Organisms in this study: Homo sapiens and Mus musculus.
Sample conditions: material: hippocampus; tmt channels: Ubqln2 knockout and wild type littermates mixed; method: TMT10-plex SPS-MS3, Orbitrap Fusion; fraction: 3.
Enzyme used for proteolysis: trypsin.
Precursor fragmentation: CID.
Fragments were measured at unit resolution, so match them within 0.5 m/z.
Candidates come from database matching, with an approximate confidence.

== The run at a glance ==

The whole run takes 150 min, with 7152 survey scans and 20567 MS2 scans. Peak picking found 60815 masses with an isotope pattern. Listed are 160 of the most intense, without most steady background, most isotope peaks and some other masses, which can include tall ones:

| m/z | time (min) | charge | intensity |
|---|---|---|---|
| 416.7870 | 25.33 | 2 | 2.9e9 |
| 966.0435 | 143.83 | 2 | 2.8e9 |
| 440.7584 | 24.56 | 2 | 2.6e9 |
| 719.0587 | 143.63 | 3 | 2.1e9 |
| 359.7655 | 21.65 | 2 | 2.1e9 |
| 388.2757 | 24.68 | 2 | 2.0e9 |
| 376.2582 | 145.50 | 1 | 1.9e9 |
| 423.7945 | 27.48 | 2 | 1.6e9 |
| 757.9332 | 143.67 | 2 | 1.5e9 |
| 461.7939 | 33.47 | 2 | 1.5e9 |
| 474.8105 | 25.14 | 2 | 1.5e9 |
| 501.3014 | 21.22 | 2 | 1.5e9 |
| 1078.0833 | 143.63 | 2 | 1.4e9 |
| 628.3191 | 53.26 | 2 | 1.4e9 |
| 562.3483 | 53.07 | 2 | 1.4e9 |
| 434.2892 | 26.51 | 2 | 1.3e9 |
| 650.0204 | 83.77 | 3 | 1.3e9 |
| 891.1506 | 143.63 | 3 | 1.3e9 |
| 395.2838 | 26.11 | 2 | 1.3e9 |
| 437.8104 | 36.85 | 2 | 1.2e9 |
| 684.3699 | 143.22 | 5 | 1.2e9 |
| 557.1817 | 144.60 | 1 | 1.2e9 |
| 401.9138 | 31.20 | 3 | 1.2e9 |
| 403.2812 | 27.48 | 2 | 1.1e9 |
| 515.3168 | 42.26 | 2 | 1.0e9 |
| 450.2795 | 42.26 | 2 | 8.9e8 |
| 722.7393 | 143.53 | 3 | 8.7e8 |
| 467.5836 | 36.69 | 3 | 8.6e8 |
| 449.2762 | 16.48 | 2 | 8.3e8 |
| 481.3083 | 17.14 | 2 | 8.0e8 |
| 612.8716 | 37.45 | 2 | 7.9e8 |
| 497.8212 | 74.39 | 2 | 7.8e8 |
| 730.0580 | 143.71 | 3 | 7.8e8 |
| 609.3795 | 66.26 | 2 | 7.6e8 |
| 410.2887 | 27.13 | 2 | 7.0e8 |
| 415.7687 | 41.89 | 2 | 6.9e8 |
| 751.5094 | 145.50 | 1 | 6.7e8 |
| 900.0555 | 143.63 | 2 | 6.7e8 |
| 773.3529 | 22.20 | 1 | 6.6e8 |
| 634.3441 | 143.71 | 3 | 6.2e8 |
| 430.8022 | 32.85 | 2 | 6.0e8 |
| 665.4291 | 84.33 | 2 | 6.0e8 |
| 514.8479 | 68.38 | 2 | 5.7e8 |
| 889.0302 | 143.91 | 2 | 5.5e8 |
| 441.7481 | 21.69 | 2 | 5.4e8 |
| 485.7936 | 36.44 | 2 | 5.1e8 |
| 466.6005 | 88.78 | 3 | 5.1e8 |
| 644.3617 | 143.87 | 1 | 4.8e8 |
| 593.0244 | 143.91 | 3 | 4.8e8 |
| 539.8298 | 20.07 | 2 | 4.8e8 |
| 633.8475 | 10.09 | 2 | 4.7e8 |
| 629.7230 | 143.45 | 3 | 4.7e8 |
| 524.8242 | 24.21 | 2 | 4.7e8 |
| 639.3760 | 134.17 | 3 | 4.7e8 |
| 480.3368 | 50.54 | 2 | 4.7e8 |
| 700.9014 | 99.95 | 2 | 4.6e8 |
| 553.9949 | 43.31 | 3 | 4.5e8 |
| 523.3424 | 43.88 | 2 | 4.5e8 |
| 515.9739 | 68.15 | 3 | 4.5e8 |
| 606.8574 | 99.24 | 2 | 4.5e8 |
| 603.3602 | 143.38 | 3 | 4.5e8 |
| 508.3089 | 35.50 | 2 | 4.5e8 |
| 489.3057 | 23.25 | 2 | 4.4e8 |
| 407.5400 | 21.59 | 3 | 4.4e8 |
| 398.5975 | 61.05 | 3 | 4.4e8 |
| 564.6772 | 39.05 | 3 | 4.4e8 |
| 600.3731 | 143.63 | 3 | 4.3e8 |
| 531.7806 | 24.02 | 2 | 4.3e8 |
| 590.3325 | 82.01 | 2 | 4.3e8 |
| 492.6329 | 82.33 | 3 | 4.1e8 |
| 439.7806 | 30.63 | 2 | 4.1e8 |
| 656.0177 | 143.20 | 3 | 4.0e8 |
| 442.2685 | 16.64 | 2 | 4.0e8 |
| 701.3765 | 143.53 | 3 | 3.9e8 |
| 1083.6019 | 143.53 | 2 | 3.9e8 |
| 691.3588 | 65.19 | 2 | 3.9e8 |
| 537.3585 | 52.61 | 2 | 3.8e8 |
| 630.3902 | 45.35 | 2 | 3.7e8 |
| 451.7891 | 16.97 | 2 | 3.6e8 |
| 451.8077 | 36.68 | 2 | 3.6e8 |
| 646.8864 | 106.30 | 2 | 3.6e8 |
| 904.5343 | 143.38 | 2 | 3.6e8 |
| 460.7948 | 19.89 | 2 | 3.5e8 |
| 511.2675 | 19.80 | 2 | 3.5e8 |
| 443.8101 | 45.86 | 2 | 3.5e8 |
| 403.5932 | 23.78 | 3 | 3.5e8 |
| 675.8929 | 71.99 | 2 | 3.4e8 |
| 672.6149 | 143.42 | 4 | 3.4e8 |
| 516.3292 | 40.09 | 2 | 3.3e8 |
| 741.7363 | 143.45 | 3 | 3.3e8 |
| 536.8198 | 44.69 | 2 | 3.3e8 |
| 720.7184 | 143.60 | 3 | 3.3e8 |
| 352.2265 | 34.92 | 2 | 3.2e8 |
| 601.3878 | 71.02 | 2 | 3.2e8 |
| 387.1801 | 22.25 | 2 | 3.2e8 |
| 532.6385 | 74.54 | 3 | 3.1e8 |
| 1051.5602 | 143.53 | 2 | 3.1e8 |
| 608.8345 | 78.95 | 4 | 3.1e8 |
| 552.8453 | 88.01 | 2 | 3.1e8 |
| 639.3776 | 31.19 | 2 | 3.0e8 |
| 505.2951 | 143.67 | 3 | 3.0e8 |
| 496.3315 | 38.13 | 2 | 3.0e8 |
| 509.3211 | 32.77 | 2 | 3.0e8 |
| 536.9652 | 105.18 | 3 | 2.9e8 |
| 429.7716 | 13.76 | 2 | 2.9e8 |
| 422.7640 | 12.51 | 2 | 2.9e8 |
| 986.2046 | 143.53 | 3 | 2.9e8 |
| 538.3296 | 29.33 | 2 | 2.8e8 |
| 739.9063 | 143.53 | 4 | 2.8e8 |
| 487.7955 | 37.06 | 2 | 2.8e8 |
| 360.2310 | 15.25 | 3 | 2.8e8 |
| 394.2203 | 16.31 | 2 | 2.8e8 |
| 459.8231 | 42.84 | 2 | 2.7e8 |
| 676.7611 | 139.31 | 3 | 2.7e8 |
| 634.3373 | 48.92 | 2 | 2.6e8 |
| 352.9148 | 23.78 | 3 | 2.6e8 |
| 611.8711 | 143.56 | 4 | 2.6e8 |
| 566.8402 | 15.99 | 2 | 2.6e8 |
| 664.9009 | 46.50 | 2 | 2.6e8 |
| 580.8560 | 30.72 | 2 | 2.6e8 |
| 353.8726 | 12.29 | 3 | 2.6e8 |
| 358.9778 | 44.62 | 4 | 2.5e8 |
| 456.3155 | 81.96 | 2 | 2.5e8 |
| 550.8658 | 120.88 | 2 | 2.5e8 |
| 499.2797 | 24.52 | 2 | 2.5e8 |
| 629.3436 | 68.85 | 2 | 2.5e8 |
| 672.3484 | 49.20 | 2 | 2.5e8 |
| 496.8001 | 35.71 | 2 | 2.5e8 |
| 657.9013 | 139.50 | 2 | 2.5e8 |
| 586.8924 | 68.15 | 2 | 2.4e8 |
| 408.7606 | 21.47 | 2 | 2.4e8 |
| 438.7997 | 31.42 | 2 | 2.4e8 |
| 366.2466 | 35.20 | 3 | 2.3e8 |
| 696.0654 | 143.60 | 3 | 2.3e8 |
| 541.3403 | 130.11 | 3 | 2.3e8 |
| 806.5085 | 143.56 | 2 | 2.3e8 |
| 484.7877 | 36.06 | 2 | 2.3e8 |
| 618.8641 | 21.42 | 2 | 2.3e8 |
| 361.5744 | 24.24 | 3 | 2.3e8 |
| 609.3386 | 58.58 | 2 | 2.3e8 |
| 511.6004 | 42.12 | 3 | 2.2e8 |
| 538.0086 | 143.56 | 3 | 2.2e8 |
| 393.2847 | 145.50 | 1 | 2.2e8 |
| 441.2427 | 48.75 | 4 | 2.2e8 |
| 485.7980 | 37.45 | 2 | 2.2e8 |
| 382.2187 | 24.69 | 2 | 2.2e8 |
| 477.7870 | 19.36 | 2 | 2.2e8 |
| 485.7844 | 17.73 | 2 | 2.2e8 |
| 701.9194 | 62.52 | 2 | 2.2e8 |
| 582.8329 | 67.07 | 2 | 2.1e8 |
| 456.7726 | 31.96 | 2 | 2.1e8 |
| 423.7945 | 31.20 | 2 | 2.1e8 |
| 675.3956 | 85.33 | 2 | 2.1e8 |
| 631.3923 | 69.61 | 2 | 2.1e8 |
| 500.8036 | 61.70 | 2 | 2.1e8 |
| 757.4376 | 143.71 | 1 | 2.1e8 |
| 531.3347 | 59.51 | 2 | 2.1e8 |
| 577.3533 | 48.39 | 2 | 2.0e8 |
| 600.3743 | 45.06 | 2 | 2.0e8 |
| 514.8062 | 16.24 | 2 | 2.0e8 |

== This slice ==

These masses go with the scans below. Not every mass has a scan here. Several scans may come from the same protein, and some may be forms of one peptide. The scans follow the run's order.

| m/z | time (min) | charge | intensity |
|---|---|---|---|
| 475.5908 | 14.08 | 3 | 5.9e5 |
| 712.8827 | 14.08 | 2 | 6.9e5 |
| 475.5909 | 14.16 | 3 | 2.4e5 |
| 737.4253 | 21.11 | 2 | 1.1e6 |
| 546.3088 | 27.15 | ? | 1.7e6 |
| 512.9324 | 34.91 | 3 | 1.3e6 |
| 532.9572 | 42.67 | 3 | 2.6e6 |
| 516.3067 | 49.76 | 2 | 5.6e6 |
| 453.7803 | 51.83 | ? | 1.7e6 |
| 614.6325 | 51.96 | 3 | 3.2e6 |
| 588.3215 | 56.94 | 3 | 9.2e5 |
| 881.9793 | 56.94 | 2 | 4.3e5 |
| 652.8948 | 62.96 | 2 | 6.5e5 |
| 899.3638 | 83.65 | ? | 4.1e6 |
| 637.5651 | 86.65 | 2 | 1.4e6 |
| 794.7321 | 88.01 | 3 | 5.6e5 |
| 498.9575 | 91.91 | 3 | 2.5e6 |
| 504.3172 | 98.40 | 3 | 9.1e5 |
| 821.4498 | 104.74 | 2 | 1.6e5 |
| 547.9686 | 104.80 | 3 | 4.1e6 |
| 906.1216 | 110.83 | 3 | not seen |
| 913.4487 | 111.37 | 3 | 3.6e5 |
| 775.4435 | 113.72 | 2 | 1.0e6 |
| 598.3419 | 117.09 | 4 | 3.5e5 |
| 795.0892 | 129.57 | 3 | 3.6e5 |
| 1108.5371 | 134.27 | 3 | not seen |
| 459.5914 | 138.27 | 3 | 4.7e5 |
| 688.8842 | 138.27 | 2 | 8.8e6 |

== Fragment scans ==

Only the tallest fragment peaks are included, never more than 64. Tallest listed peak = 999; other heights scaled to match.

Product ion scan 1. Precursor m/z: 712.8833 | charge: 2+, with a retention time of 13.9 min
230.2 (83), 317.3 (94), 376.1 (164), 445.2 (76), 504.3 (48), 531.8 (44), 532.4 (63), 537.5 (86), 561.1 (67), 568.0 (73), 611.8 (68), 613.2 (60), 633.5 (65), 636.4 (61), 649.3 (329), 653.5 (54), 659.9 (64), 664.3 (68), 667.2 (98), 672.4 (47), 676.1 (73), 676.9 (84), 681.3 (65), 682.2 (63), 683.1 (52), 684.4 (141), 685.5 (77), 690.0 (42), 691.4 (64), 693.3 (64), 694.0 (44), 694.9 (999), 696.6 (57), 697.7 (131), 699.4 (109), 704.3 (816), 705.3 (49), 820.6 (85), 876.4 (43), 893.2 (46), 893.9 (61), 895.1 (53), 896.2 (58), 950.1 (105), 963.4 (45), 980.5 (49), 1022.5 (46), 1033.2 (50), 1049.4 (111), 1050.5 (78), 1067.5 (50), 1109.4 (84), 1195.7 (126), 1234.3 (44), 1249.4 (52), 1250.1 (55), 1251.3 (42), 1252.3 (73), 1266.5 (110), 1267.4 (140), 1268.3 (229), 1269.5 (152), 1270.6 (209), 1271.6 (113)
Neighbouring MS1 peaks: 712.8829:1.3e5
Peptide call: [+229.1629]-SQSC[+57.0215]NSGVK[+229.1629] (confident)
From: PHD finger protein 3 (Phf3, B2RQG2)
Fragment ions: b1 (317.3), y1 (376.1), b2 (445.2), a3 (504.3), a4 (664.3), b7 (950.1), y7-NH3 (963.4), y7 (980.5), b8 (1049.4), b8 13C (1050.5)

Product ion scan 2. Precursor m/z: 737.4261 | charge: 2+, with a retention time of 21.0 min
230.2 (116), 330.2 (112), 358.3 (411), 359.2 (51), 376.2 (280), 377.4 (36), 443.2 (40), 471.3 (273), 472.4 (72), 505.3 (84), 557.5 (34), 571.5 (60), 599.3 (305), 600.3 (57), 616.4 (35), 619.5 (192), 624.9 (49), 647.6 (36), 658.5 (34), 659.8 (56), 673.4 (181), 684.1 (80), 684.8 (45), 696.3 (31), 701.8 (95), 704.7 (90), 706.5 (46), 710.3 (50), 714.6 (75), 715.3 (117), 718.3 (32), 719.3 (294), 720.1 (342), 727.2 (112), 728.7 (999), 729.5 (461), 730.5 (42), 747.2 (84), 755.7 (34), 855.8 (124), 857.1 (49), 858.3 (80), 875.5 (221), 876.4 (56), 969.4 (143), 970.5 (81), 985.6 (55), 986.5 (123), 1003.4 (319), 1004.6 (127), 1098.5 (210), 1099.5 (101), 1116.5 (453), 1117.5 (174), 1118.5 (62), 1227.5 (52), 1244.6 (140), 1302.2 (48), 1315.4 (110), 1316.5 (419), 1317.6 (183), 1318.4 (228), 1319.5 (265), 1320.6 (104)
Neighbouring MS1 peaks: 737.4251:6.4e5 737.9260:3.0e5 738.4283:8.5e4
Peptide call: [+229.1629]-QLQQQNEK[+229.1629] (confident)
From: Unconventional myosin-IXa (Myo9a, Q8C170)
Fragment ions: a1 (330.2), b1 (358.3), y1 (376.2), y1 13C (377.4), a2 (443.2), b2 (471.3), b2 13C (472.4), y2 (505.3), b3 (599.3), b3 13C (600.3), y3 (619.5), b4-NH3 (710.3), b4 (727.2), precursor-H2O^2 (728.7), y5-NH3 (858.3), y5 (875.5), y5 13C (876.4), b6 (969.4), b6 13C (970.5), y6-H2O (985.6), y6-NH3 (986.5), y6 (1003.4), b7 (1098.5), b7 13C (1099.5), y7 (1116.5), y7 13C (1117.5)

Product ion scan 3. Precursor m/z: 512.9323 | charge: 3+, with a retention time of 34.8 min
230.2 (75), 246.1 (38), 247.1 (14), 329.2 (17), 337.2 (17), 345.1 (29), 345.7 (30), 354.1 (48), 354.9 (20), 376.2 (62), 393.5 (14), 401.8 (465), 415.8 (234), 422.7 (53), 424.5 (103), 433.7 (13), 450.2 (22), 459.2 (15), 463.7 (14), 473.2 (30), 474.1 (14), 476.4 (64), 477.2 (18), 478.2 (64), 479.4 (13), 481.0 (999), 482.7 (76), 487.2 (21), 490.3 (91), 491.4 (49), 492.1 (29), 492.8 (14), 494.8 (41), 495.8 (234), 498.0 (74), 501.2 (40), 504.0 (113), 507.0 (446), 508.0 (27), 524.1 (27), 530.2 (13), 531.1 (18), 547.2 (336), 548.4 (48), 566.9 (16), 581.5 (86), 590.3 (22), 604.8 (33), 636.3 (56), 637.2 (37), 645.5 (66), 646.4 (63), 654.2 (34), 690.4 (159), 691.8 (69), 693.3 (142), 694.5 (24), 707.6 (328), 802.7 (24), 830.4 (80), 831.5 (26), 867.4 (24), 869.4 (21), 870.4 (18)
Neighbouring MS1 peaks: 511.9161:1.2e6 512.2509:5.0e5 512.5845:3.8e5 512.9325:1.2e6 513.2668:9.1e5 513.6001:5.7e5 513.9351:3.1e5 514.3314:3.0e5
Peptide call: [+229.1629]-VFC[+57.0215]GHC[+57.0215]GNK[+229.1629] (confident)
From: RNA-binding protein NOB1 (Nob1, Q8BW10)
Fragment ions: b1 (329.2), y1 (376.2), b5^2 (415.8), y5^2 (422.7), y2 (490.3), b6^2 (495.8), precursor-H2O^3 (507.0), y3 (547.2), y3 13C (548.4), b8^2 (581.5), y8^2 (604.8), b3 (636.3), y4-NH3 (690.4), b4 (693.3), b4 13C (694.5), b5 (830.4), b5 13C (831.5)

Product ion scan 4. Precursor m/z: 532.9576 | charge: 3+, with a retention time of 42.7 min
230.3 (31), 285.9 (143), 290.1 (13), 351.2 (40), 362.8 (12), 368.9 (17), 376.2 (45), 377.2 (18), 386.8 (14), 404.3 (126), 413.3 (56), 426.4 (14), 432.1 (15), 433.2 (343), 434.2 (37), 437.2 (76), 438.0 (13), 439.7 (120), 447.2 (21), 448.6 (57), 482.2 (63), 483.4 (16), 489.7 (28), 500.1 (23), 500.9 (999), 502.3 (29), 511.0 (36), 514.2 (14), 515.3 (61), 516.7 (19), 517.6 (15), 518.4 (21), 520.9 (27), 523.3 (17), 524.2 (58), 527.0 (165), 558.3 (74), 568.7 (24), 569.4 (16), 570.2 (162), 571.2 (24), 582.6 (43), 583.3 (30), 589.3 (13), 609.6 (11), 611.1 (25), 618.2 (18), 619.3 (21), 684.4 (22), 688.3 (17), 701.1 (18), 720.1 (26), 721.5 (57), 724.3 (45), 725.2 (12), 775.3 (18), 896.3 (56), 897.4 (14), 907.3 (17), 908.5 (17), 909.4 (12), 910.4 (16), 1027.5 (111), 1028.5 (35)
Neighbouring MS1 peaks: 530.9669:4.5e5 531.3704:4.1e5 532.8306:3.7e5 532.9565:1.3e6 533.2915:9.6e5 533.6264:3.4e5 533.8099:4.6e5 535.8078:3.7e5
Peptide call: [+229.1629]-HDLETAMHGK[+229.1629] (confident)
From: CAP-Gly domain-containing linker protein 2 (Clip2, Q9Z0H8)
Fragment ions: y3^2 or y6-H2O^3 (285.9), y4^2 (351.2), y1 (376.2), b5-H2O^2 (404.3), b5^2 (413.3), y2 (433.2), y2 13C (434.2), y6^2 (437.2), b6-H2O^2 (439.7), b6^2 (448.6), b2 (482.2), precursor-H2O^3 (527.0), y8^2 (558.3), y3 (570.2), y3 13C (571.2), b9^2 (611.1), b4 (724.3), b4 13C (725.2), b6 (896.3), b6 13C (897.4), b7 (1027.5), b7 13C (1028.5)

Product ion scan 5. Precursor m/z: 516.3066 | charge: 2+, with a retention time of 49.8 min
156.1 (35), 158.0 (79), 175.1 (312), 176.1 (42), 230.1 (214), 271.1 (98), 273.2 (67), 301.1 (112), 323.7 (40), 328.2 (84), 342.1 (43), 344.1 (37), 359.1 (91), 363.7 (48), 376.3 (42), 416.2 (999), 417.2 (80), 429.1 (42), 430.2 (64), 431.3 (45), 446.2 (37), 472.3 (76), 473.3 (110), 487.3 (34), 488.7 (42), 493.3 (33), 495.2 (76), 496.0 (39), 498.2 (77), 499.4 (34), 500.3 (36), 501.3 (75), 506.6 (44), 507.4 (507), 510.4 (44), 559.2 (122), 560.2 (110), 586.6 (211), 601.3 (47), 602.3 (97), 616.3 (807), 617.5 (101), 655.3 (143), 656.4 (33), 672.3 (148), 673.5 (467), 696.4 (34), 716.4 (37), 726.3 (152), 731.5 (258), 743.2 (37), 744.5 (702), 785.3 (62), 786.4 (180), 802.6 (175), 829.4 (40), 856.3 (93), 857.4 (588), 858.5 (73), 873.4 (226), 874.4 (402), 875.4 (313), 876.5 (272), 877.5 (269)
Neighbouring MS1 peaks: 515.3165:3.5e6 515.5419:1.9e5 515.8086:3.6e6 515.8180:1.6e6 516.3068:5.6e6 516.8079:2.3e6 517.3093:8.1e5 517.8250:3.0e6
Peptide call: [+229.1629]-EISGQLR (probable)
From: Serine/threonine-protein kinase SMG1 (Smg1, Q8BKX6)
Fragment ions: y1-NH3 (158.0), y1 (175.1), y2-NH3 (271.1), y6-H2O^2 (328.2), b1 (359.1), y3 (416.2), y3 13C (417.2), b2 (472.3), y4 (473.3), precursor-H2O^2 (507.4), b3 (559.2), b4 (616.3), b4 13C (617.5), y6-H2O (655.3), y6 (673.5), a5 (716.4), b5-H2O (726.3), b5 (744.5), a6 (829.4), b6 (857.4), b6 13C (858.5)

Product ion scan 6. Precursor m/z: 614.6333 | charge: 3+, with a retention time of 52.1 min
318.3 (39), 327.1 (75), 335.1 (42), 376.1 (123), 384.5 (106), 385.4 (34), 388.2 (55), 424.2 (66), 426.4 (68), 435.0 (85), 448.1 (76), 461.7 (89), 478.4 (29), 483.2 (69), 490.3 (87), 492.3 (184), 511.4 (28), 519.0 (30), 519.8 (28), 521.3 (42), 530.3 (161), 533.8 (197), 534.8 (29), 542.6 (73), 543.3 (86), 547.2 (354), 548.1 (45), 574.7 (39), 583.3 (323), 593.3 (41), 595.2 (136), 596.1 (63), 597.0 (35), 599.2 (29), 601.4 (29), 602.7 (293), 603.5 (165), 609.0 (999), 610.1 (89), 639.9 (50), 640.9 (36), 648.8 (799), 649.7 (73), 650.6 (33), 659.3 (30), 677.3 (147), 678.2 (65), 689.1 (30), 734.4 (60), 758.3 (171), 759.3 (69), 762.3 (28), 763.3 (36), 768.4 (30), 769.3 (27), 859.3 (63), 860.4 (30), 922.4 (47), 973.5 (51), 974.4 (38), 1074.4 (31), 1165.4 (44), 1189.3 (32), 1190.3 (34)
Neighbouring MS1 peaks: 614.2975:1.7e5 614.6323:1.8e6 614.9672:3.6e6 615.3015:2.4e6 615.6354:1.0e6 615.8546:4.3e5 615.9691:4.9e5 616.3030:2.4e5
Peptide call: [+229.1629]-GHTQDTNTYFLC[+57.0215]R (confident)
From: FAD synthase (Flad1, Q8R123)
Fragment ions: y2 (335.1), b5^2 (384.5), b2 (424.2), b6^2 (435.0), y3 (448.1), b7^2 (492.3), b8-H2O^2 (533.8), y4 or y9^2 (595.2), y10^2 (659.3), y5 (758.3), y5 13C (759.3), b5 (768.4), y6 (859.3), y6 13C (860.4), y7 (973.5), y7 13C (974.4), y8 (1074.4), y9 (1189.3)

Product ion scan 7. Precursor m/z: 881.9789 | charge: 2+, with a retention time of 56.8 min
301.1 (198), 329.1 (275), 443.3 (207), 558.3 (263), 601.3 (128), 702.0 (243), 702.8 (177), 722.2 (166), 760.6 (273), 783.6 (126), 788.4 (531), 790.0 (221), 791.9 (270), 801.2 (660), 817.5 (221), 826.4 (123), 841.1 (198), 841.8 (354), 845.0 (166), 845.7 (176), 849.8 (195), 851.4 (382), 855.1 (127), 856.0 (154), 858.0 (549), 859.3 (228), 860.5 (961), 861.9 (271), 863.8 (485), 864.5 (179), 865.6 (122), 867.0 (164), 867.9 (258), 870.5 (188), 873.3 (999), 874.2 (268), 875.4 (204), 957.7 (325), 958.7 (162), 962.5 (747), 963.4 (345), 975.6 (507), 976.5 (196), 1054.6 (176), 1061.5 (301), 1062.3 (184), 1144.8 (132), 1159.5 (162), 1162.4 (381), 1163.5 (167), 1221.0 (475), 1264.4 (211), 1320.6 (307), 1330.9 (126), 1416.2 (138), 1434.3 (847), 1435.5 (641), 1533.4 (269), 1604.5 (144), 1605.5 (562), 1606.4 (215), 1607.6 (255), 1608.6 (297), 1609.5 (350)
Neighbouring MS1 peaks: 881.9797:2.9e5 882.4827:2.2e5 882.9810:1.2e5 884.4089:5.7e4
Peptide call: [+229.1629]-VNGTTVSSPSTSLQR (confident)
From: Dystrophin (Dmd, P11531)
Fragment ions: a1 (301.1), b1 (329.1), b2 (443.3), b4 (601.3), y7 (788.4), b6 (801.2), b7-H2O (870.5), precursor-H2O^2 (873.3), y9 (962.5), y9 13C (963.4), b8 (975.6), b8 13C (976.5), b9-H2O (1054.6), y10 (1061.5), y10 13C (1062.3), b10 (1159.5), y11 (1162.4), y11 13C (1163.5), y13 (1320.6), y14 (1434.3), y14 13C (1435.5)

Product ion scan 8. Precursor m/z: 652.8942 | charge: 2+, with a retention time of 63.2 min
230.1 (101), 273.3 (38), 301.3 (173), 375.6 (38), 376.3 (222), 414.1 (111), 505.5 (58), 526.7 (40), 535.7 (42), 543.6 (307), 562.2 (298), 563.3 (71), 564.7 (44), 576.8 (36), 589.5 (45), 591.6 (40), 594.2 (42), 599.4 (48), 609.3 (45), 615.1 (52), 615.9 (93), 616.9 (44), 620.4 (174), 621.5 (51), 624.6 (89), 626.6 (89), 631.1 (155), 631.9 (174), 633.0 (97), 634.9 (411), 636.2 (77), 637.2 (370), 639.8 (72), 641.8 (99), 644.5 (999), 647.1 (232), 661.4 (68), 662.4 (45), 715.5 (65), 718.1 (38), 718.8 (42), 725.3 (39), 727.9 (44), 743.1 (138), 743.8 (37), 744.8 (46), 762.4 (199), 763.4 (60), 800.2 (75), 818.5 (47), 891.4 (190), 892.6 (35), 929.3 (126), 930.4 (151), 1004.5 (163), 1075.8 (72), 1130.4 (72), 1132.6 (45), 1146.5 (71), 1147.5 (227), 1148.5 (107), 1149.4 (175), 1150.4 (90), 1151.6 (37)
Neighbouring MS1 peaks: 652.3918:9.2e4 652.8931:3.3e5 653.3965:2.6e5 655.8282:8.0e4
Peptide call: [+229.1629]-ALETVGEK[+229.1629] (confident)
From: Serine/threonine-protein kinase SMG1 (Smg1, Q8BKX6)
Fragment ions: a1 (273.3), b1 (301.3), y1 (376.3), b2 (414.1), b3 (543.6), y3 (562.2), y3 13C (563.3), y4 (661.4), b5-H2O (725.3), b5 (743.1), y5 (762.4), y5 13C (763.4), b6 (800.2), y6 (891.4), y6 13C (892.6), b7 (929.3), y7 (1004.5)

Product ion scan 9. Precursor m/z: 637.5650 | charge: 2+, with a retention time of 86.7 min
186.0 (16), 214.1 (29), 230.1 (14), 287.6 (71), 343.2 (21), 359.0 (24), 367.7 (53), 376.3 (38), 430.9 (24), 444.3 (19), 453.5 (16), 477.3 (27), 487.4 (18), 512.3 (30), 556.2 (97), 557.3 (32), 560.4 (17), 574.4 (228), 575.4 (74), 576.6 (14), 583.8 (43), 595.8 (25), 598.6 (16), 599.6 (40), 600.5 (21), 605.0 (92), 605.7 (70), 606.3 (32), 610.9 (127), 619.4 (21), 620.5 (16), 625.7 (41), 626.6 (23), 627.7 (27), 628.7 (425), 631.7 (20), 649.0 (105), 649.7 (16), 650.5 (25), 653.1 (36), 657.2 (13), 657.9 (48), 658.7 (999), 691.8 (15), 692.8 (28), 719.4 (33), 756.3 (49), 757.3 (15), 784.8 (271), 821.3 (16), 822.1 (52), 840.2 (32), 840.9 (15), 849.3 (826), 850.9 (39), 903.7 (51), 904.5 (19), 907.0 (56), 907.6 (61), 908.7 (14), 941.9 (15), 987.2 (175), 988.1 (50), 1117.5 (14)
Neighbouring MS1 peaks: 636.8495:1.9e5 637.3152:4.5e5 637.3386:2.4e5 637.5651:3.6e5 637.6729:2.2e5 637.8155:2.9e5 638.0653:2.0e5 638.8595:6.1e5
Peptide call: unassigned

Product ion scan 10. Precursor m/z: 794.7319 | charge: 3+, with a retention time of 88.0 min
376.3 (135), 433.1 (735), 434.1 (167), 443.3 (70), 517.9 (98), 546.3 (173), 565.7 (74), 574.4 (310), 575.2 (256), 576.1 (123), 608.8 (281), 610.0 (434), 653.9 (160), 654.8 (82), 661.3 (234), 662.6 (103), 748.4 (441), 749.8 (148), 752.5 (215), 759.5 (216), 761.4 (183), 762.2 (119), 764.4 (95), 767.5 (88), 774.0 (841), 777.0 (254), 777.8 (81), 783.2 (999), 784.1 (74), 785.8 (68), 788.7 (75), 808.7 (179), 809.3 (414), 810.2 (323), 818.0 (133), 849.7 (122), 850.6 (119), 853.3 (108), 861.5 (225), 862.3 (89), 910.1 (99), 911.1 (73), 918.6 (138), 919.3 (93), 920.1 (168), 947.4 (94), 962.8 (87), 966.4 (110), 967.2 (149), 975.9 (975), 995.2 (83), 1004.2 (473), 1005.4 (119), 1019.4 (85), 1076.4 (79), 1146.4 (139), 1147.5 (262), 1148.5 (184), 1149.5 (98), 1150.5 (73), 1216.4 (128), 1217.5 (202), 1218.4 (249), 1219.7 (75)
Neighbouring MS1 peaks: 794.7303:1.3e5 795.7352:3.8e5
Peptide call: [+229.1629]-NVTC[+57.0215]QDAQC[+57.0215]GGTLSDLGK[+229.1629] (confident)
From: Vacuolar ATPase assembly protein VMA12 (Vma12, Q5SYH2)
Fragment ions: y1 (376.3), y2 (433.1), y2 13C (434.1), b2 (443.3), y3 (546.3), b9^2 (653.9), y4 (661.3), y5 (748.4), b12^2 (761.4), precursor-H2O^3 (788.7), b13^2 (818.0), y6 or b14^2 (861.5), y15^2 (920.1), b6 (947.4), b16-H2O^2 (966.4), b16^2 (975.9), b17^2 (1004.2), y8 (1019.4), y9 (1076.4), b8 (1146.4), y10-NH3 (1219.7)

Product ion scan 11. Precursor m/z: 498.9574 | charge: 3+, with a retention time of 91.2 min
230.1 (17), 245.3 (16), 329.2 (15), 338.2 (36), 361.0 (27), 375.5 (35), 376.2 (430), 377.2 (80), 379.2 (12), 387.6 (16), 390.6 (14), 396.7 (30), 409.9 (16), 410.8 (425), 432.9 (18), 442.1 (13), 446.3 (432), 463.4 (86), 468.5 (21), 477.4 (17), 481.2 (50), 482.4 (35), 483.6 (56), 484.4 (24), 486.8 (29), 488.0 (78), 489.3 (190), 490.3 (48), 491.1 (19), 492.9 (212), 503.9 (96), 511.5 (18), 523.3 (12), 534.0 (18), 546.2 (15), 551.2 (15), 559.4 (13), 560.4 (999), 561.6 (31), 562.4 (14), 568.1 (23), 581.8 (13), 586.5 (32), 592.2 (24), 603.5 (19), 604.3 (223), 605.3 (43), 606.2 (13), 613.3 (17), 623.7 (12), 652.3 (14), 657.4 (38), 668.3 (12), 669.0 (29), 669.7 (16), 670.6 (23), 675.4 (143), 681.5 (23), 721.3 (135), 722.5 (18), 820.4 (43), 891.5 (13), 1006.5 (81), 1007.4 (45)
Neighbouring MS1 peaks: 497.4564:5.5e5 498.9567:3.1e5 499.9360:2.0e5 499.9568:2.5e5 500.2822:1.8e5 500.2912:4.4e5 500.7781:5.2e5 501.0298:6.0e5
Peptide call: [+229.1629]-YAQEVADLK[+229.1629] (confident)
From: CAP-Gly domain-containing linker protein 2 (Clip2, Q9Z0H8)
Fragment ions: y4^2 (338.2), y1 (376.2), y1 13C (377.2), b5^2 (410.8), b6^2 (446.3), y2 (489.3), y2 13C (490.3), precursor-H2O^3 (492.9), b7^2 (503.9), b8^2 (560.4), b3 (592.2), y3 (604.3), y3 13C (605.3), y4-H2O (657.4), y4 (675.4), b4 (721.3), b4 13C (722.5), b5 (820.4), b7 (1006.5), b7 13C (1007.4)

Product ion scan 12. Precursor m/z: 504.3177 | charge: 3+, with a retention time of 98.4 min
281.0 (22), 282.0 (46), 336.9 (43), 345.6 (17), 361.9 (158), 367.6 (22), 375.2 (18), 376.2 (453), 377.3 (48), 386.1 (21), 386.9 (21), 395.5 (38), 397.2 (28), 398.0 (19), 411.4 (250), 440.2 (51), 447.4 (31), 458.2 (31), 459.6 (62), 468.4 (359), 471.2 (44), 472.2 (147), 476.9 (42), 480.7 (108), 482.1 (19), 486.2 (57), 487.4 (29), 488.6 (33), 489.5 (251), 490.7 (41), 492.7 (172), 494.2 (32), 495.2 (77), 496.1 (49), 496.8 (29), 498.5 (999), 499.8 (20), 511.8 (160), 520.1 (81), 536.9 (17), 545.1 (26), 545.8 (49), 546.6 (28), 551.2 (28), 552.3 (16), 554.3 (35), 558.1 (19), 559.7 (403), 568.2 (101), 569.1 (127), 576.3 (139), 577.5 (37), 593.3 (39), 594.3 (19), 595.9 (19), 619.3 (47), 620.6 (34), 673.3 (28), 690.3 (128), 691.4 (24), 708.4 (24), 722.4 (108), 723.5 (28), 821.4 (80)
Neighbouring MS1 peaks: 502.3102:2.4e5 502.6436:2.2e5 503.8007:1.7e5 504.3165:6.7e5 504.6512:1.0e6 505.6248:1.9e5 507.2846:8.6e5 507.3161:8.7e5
Peptide call: [+229.1629]-HLLEVNSLK[+229.1629] (confident)
From: Unconventional myosin-IXa (Myo9a, Q8C170)
Fragment ions: b4^2 (361.9), y1 (376.2), y1 13C (377.3), b5^2 (411.4), b6^2 (468.4), y2-NH3 (472.2), y2 (489.5), precursor-H2O^3 (498.5), b7^2 (511.8), b8-H2O^2 or b8-NH3^2 (559.7), b8^2 (568.2), y3 (576.3), y3 13C (577.5), b3 (593.3), b3 13C (594.3), y4 (690.3), y4 13C (691.4), b4 (722.4), b4 13C (723.5), b5 (821.4)

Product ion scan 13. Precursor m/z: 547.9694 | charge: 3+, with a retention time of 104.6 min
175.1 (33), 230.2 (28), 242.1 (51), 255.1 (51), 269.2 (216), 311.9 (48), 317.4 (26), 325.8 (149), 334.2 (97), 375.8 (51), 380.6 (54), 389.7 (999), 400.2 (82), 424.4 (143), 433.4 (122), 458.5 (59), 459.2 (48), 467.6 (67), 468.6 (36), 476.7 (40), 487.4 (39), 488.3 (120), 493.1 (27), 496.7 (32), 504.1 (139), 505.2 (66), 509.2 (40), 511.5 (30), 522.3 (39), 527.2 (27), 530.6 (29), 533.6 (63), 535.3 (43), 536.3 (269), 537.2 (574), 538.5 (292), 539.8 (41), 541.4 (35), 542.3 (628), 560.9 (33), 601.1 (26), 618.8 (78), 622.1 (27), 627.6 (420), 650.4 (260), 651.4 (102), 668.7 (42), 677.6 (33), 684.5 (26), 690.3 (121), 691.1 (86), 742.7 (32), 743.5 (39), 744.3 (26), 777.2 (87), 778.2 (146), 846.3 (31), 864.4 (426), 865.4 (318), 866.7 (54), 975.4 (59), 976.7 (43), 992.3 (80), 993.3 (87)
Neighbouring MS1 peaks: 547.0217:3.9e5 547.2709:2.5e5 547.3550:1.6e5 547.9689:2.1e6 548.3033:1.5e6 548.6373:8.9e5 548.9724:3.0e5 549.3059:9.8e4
Peptide call: [+229.1629]-LGHLQSSWDTLR (confident)
From: Spectrin beta chain, erythrocytic (Sptb, P15508)
Fragment ions: y1 (175.1), b3^2 (269.2), b4^2 (325.8), b2 (400.2), b6-H2O^2 or y7-NH3^2 (424.4), b6^2 (433.4), b7^2 (476.7), y8^2 (496.7), y4 (504.1), a3 (509.2), b3 (537.2), precursor-H2O^3 (542.3), b9^2 (627.6), b4 or y11^2 (650.4), y5 (690.3), y6 (777.2), b5 (778.2), y7 (864.4), y8 (992.3)

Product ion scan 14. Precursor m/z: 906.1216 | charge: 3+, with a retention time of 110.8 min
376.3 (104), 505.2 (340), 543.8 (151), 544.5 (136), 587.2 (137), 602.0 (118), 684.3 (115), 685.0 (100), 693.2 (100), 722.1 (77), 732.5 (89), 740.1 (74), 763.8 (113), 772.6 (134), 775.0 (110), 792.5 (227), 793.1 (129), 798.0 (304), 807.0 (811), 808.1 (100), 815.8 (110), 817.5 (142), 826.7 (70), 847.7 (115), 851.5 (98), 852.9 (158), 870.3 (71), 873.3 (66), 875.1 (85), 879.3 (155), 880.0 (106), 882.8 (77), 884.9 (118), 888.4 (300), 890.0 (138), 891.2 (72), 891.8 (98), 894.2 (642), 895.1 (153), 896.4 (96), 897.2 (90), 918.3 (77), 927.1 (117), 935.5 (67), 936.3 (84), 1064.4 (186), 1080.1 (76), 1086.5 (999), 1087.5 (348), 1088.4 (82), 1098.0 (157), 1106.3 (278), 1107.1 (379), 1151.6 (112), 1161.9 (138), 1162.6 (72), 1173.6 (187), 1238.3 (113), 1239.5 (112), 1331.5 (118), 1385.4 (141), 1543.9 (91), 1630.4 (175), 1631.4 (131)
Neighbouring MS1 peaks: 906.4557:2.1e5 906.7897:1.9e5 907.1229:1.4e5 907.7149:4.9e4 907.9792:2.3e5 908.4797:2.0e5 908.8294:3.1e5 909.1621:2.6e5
Peptide call: [+229.1629]-FDSNVSGQSSFGTSPAADNIEK[+229.1629] (confident)
From: OCIA domain-containing protein 1 (Ociad1, Q9CRD0)
Fragment ions: y1 (376.3), y2 (505.2), y8^2 (543.8), y9^2 (587.2), b11-H2O^2 (684.3), b4 or b11^2 (693.2), b12^2 (722.1), y4 (732.5), y12^2 (740.1), b13^2 (772.6), b5 (792.5), b14-H2O^2 (807.0), b14^2 (815.8), y14^2 (826.7), b6 (879.3), b17^2 (935.5), b7 (936.3), b8 (1064.4), y8 (1086.5), y8 13C (1087.5), b20^2 (1106.3), b9 (1151.6), y9 (1173.6), b10 (1238.3), y11 (1331.5), b11 (1385.4)

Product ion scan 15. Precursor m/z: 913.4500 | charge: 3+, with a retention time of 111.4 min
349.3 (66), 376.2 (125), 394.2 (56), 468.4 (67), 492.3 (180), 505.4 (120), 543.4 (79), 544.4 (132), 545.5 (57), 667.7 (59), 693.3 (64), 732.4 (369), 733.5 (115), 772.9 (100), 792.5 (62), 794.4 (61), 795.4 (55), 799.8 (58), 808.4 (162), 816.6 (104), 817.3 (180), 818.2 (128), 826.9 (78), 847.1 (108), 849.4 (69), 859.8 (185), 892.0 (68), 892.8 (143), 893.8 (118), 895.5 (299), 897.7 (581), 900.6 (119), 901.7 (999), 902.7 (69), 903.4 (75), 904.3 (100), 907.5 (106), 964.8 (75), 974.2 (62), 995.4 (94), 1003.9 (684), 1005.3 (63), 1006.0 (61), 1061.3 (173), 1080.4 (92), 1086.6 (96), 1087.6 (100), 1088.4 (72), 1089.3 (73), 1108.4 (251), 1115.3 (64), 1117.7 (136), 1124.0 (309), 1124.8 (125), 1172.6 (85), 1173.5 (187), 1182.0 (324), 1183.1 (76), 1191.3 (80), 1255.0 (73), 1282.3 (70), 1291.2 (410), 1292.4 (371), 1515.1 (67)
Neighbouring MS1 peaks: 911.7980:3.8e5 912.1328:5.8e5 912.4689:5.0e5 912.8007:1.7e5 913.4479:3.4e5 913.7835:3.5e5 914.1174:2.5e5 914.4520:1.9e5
Peptide call: no reliable match

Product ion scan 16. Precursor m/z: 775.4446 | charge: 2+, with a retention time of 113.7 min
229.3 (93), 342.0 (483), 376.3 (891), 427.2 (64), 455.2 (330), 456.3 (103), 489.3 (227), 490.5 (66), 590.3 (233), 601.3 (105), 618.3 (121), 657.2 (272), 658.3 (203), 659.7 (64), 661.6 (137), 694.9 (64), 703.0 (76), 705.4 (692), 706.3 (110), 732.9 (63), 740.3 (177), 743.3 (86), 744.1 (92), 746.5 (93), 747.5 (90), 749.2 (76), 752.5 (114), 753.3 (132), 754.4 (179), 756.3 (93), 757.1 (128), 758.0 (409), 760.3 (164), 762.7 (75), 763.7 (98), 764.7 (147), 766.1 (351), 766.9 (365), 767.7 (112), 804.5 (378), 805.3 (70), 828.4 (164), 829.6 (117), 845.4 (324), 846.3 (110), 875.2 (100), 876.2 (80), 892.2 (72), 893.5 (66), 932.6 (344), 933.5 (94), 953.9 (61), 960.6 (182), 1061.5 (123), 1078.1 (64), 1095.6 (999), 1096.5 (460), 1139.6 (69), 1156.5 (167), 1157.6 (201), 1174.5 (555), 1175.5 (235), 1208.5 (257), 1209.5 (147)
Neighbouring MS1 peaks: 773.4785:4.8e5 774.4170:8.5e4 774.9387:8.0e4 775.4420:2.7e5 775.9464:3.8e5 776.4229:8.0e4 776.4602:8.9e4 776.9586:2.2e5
Peptide call: NNLIYQVDTLK[+229.1629] (confident)
From: Leucine-rich repeat flightless-interacting protein 2 (Lrrfip2, A0A668KLE1)
Fragment ions: b3 (342.0), y1 (376.3), a4 (427.2), b4 (455.2), b4 13C (456.3), y2 (489.3), y2 13C (490.5), y3 (590.3), b5-NH3 (601.3), b5 (618.3), y4 (705.4), y4 13C (706.3), precursor-H2O^2 (766.1), y5 (804.5), y5 13C (805.3), b7-NH3 (828.4), b7 (845.4), b7 13C (846.3), y6 (932.6), y6 13C (933.5), b9 (1061.5), y7 (1095.6), y7 13C (1096.5), b10-H2O (1156.5), b10-NH3 (1157.6), b10 (1174.5), b10 13C (1175.5), y8 (1208.5), y8 13C (1209.5)

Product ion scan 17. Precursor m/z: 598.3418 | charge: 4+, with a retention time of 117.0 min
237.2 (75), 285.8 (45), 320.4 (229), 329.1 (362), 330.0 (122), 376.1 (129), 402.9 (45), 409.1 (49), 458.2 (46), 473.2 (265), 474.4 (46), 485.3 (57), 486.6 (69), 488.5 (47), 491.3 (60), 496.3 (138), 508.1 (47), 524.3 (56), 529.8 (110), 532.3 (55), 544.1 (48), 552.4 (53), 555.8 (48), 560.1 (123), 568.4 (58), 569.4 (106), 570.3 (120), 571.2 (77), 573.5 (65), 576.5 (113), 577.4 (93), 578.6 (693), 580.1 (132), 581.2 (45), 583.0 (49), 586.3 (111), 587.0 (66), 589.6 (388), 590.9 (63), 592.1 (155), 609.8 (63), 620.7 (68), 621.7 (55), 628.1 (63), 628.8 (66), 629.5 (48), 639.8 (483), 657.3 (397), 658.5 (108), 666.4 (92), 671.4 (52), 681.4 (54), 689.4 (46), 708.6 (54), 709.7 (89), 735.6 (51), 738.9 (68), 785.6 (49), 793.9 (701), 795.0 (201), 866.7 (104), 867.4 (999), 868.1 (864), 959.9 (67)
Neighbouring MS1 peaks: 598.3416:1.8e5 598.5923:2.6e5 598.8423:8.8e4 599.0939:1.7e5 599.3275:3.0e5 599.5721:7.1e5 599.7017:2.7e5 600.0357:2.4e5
Peptide call: [+229.1629]-ETK[+229.1629]PIEVSEDFPSPK[+229.1629] (confident)
From: Protein C-mannosyl-transferase DPY19L3 (Dpy19l3, Q71B07)
Fragment ions: y4^2 (329.1), y1 (376.1), y2 (473.2), y2 13C (474.4), y3 (560.1), y8^2 (568.4), b6^2 (578.6), y4 (657.3), y4 13C (658.5), y11^2 (738.9), b10^2 (793.9), b11^2 (867.4)

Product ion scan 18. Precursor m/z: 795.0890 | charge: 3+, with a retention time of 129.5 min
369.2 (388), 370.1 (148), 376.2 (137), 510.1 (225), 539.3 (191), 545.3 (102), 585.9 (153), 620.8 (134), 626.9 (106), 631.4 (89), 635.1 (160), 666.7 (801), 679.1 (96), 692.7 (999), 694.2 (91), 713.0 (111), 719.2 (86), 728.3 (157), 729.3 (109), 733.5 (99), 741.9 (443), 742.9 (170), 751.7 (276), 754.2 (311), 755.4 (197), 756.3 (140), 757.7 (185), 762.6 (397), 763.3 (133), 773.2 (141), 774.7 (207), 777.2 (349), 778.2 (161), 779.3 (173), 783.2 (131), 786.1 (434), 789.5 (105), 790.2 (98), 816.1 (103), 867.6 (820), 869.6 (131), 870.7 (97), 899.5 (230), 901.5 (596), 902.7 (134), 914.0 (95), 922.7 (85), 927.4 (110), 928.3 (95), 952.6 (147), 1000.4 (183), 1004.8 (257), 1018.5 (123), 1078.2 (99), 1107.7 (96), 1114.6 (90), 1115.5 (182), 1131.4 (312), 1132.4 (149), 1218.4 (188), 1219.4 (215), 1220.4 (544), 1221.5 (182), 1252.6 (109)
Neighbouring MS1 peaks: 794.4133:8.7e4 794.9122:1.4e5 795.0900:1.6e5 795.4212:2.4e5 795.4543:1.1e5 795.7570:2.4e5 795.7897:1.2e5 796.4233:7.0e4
Peptide call: [+229.1629]-C[+57.0215]LQSTQAIHDVFSQYK[+229.1629] (confident)
From: Actin-histidine N-methyltransferase (Setd3, Q91WC0)
Fragment ions: y1 (376.2), y2 (539.3), y8^2 (626.9), b3 (631.4), b9^2 (635.1), b10^2 (692.7), b11^2 (741.9), y4 (754.2), y4 13C (755.4), y11^2 (783.2), y5 (901.5), y5 13C (902.7), b14-H2O^2 (914.0), y6 or b7-H2O (1000.4), b7 (1018.5), y7 (1115.5), b8 (1131.4), b8 13C (1132.4), y8 (1252.6)

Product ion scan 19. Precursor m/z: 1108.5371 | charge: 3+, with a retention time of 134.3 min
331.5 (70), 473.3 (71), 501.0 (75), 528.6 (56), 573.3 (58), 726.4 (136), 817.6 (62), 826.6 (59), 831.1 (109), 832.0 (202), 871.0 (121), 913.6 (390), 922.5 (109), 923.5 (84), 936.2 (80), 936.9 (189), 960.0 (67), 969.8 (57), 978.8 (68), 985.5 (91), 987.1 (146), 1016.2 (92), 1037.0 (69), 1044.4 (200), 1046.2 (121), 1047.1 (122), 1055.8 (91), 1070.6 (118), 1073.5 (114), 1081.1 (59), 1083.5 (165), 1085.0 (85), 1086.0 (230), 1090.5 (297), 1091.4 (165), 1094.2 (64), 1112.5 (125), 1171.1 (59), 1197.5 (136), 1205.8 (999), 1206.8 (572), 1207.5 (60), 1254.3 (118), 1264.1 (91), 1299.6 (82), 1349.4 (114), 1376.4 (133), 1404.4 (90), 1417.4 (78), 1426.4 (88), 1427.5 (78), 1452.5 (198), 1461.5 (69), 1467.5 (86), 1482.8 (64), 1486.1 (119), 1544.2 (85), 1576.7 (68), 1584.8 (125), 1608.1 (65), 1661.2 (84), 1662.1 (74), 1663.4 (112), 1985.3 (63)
Peptide call: [+229.1629]-EN[+0.9840]VPEDSRPSTGYPLPPQIFNEC[+57.0215]QYR (unlikely) or [+229.1629]-ENVPEDSRPSTGYPLPPQIFNEC[+57.0215]QYR selected as M+1 (unlikely)
From: Adapter Sh3bgrl (Sh3bgrl, Q9JJU8), if the peptide is right
Fragment ions, taking the likeliest candidate: b3 (573.3), y11^2 (726.4), b15^2 (936.9), b16^2 (985.5), y8-NH3 (1112.5), y20^2 (1205.8), y23^2 (1376.4), b12-NH3 (1482.8)

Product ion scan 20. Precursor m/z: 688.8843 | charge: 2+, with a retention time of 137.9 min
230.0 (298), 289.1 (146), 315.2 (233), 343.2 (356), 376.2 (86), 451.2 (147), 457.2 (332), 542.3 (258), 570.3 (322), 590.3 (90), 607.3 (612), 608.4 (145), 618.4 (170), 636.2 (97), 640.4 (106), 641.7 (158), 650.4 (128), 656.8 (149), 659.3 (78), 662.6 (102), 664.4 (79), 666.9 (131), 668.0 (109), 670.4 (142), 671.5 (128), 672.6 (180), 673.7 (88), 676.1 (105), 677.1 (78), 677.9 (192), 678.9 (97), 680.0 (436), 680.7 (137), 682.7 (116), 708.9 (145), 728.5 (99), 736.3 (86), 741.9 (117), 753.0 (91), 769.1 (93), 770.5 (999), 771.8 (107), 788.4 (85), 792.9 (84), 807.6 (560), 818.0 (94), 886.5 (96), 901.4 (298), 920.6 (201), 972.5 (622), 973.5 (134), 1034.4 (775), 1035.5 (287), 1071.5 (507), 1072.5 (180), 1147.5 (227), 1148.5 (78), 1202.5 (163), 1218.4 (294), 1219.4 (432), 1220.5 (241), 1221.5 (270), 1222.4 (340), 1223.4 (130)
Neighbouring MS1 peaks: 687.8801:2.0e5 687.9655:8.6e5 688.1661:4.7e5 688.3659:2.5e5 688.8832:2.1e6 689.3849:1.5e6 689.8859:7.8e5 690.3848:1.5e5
Peptide call: [+229.1629]-INIAEMAVMR (confident)
From: Contactin-associated protein 1 (Cntnap1, O54991)
Fragment ions: y2-NH3 (289.1), a1 (315.2), b1 (343.2), b2 (457.2), a3 (542.3), b3 (570.3), y5-NH3 (590.3), y5 (607.3), y5 13C (608.4), precursor-H2O^2 (680.0), y6 (736.3), b5 (770.5), y7 (807.6), b6 (901.4), y8 (920.6), b7 (972.5), b7 13C (973.5), y9 (1034.4), y9 13C (1035.5), b8 (1071.5), b8 13C (1072.5), b9 (1202.5)

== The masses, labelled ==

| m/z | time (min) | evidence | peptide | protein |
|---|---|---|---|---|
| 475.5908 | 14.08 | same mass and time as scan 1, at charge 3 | [+229.1629]-SQSC[+57.0215]NSGVK[+229.1629] | Phf3 |
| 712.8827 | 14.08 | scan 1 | [+229.1629]-SQSC[+57.0215]NSGVK[+229.1629] | Phf3 |
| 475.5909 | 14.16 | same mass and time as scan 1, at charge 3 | [+229.1629]-SQSC[+57.0215]NSGVK[+229.1629] | Phf3 |
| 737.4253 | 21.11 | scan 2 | [+229.1629]-QLQQQNEK[+229.1629] | Myo9a |
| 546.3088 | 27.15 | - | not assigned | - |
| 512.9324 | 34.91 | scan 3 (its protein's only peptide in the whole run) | [+229.1629]-VFC[+57.0215]GHC[+57.0215]GNK[+229.1629] | Nob1 (rests on one peptide) |
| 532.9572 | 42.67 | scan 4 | [+229.1629]-HDLETAMHGK[+229.1629] | Clip2 |
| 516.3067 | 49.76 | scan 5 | [+229.1629]-EISGQLR | Smg1 |
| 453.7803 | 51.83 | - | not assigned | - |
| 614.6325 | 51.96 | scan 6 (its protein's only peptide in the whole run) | [+229.1629]-GHTQDTNTYFLC[+57.0215]R | Flad1 (rests on one peptide) |
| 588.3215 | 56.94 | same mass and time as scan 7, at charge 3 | [+229.1629]-VNGTTVSSPSTSLQR | Dmd |
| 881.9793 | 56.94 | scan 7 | [+229.1629]-VNGTTVSSPSTSLQR | Dmd |
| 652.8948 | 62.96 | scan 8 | [+229.1629]-ALETVGEK[+229.1629] | Smg1 |
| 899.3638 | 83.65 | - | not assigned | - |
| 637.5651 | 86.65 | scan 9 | not assigned | - |
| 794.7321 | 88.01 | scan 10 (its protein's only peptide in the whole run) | [+229.1629]-NVTC[+57.0215]QDAQC[+57.0215]GGTLSDLGK[+229.1629] | Vma12 (rests on one peptide) |
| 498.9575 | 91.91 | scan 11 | [+229.1629]-YAQEVADLK[+229.1629] | Clip2 |
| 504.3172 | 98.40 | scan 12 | [+229.1629]-HLLEVNSLK[+229.1629] | Myo9a |
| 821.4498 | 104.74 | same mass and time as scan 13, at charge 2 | [+229.1629]-LGHLQSSWDTLR | Sptb |
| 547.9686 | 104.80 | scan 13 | [+229.1629]-LGHLQSSWDTLR | Sptb |
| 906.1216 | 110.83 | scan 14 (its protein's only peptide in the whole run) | [+229.1629]-FDSNVSGQSSFGTSPAADNIEK[+229.1629] | Ociad1 (rests on one peptide) |
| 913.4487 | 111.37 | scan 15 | not assigned | - |
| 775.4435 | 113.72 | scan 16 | NNLIYQVDTLK[+229.1629] | Lrrfip2 |
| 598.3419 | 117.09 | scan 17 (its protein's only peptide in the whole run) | [+229.1629]-ETK[+229.1629]PIEVSEDFPSPK[+229.1629] | Dpy19l3 (rests on one peptide) |
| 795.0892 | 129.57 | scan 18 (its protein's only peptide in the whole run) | [+229.1629]-C[+57.0215]LQSTQAIHDVFSQYK[+229.1629] | Setd3 (rests on one peptide) |
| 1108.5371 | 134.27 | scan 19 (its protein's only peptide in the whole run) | [+229.1629]-EN[+0.9840]VPEDSRPSTGYPLPPQIFNEC[+57.0215]QYR (only a guess) | Sh3bgrl, if the peptide is right (rests on one peptide) |
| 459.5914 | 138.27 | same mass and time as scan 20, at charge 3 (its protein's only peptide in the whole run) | [+229.1629]-INIAEMAVMR | Cntnap1 (rests on one peptide) |
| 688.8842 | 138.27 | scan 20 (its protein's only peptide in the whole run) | [+229.1629]-INIAEMAVMR | Cntnap1 (rests on one peptide) |

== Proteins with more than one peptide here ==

- Scans 2 and 12: 2 peptides of Unconventional myosin-IXa (Myo9a, Q8C170). These scans cover residues 856-864 and 1510-1517 of its 2542 residues.
- Scans 4 and 11: 2 peptides of CAP-Gly domain-containing linker protein 2 (Clip2, Q9Z0H8). These scans cover residues 589-597 and 672-681 of its 1047 residues.
- Scans 5 and 8: 2 peptides of Serine/threonine-protein kinase SMG1 (Smg1, Q8BKX6). These scans cover residues 257-264 and 1536-1542 of its 3658 residues.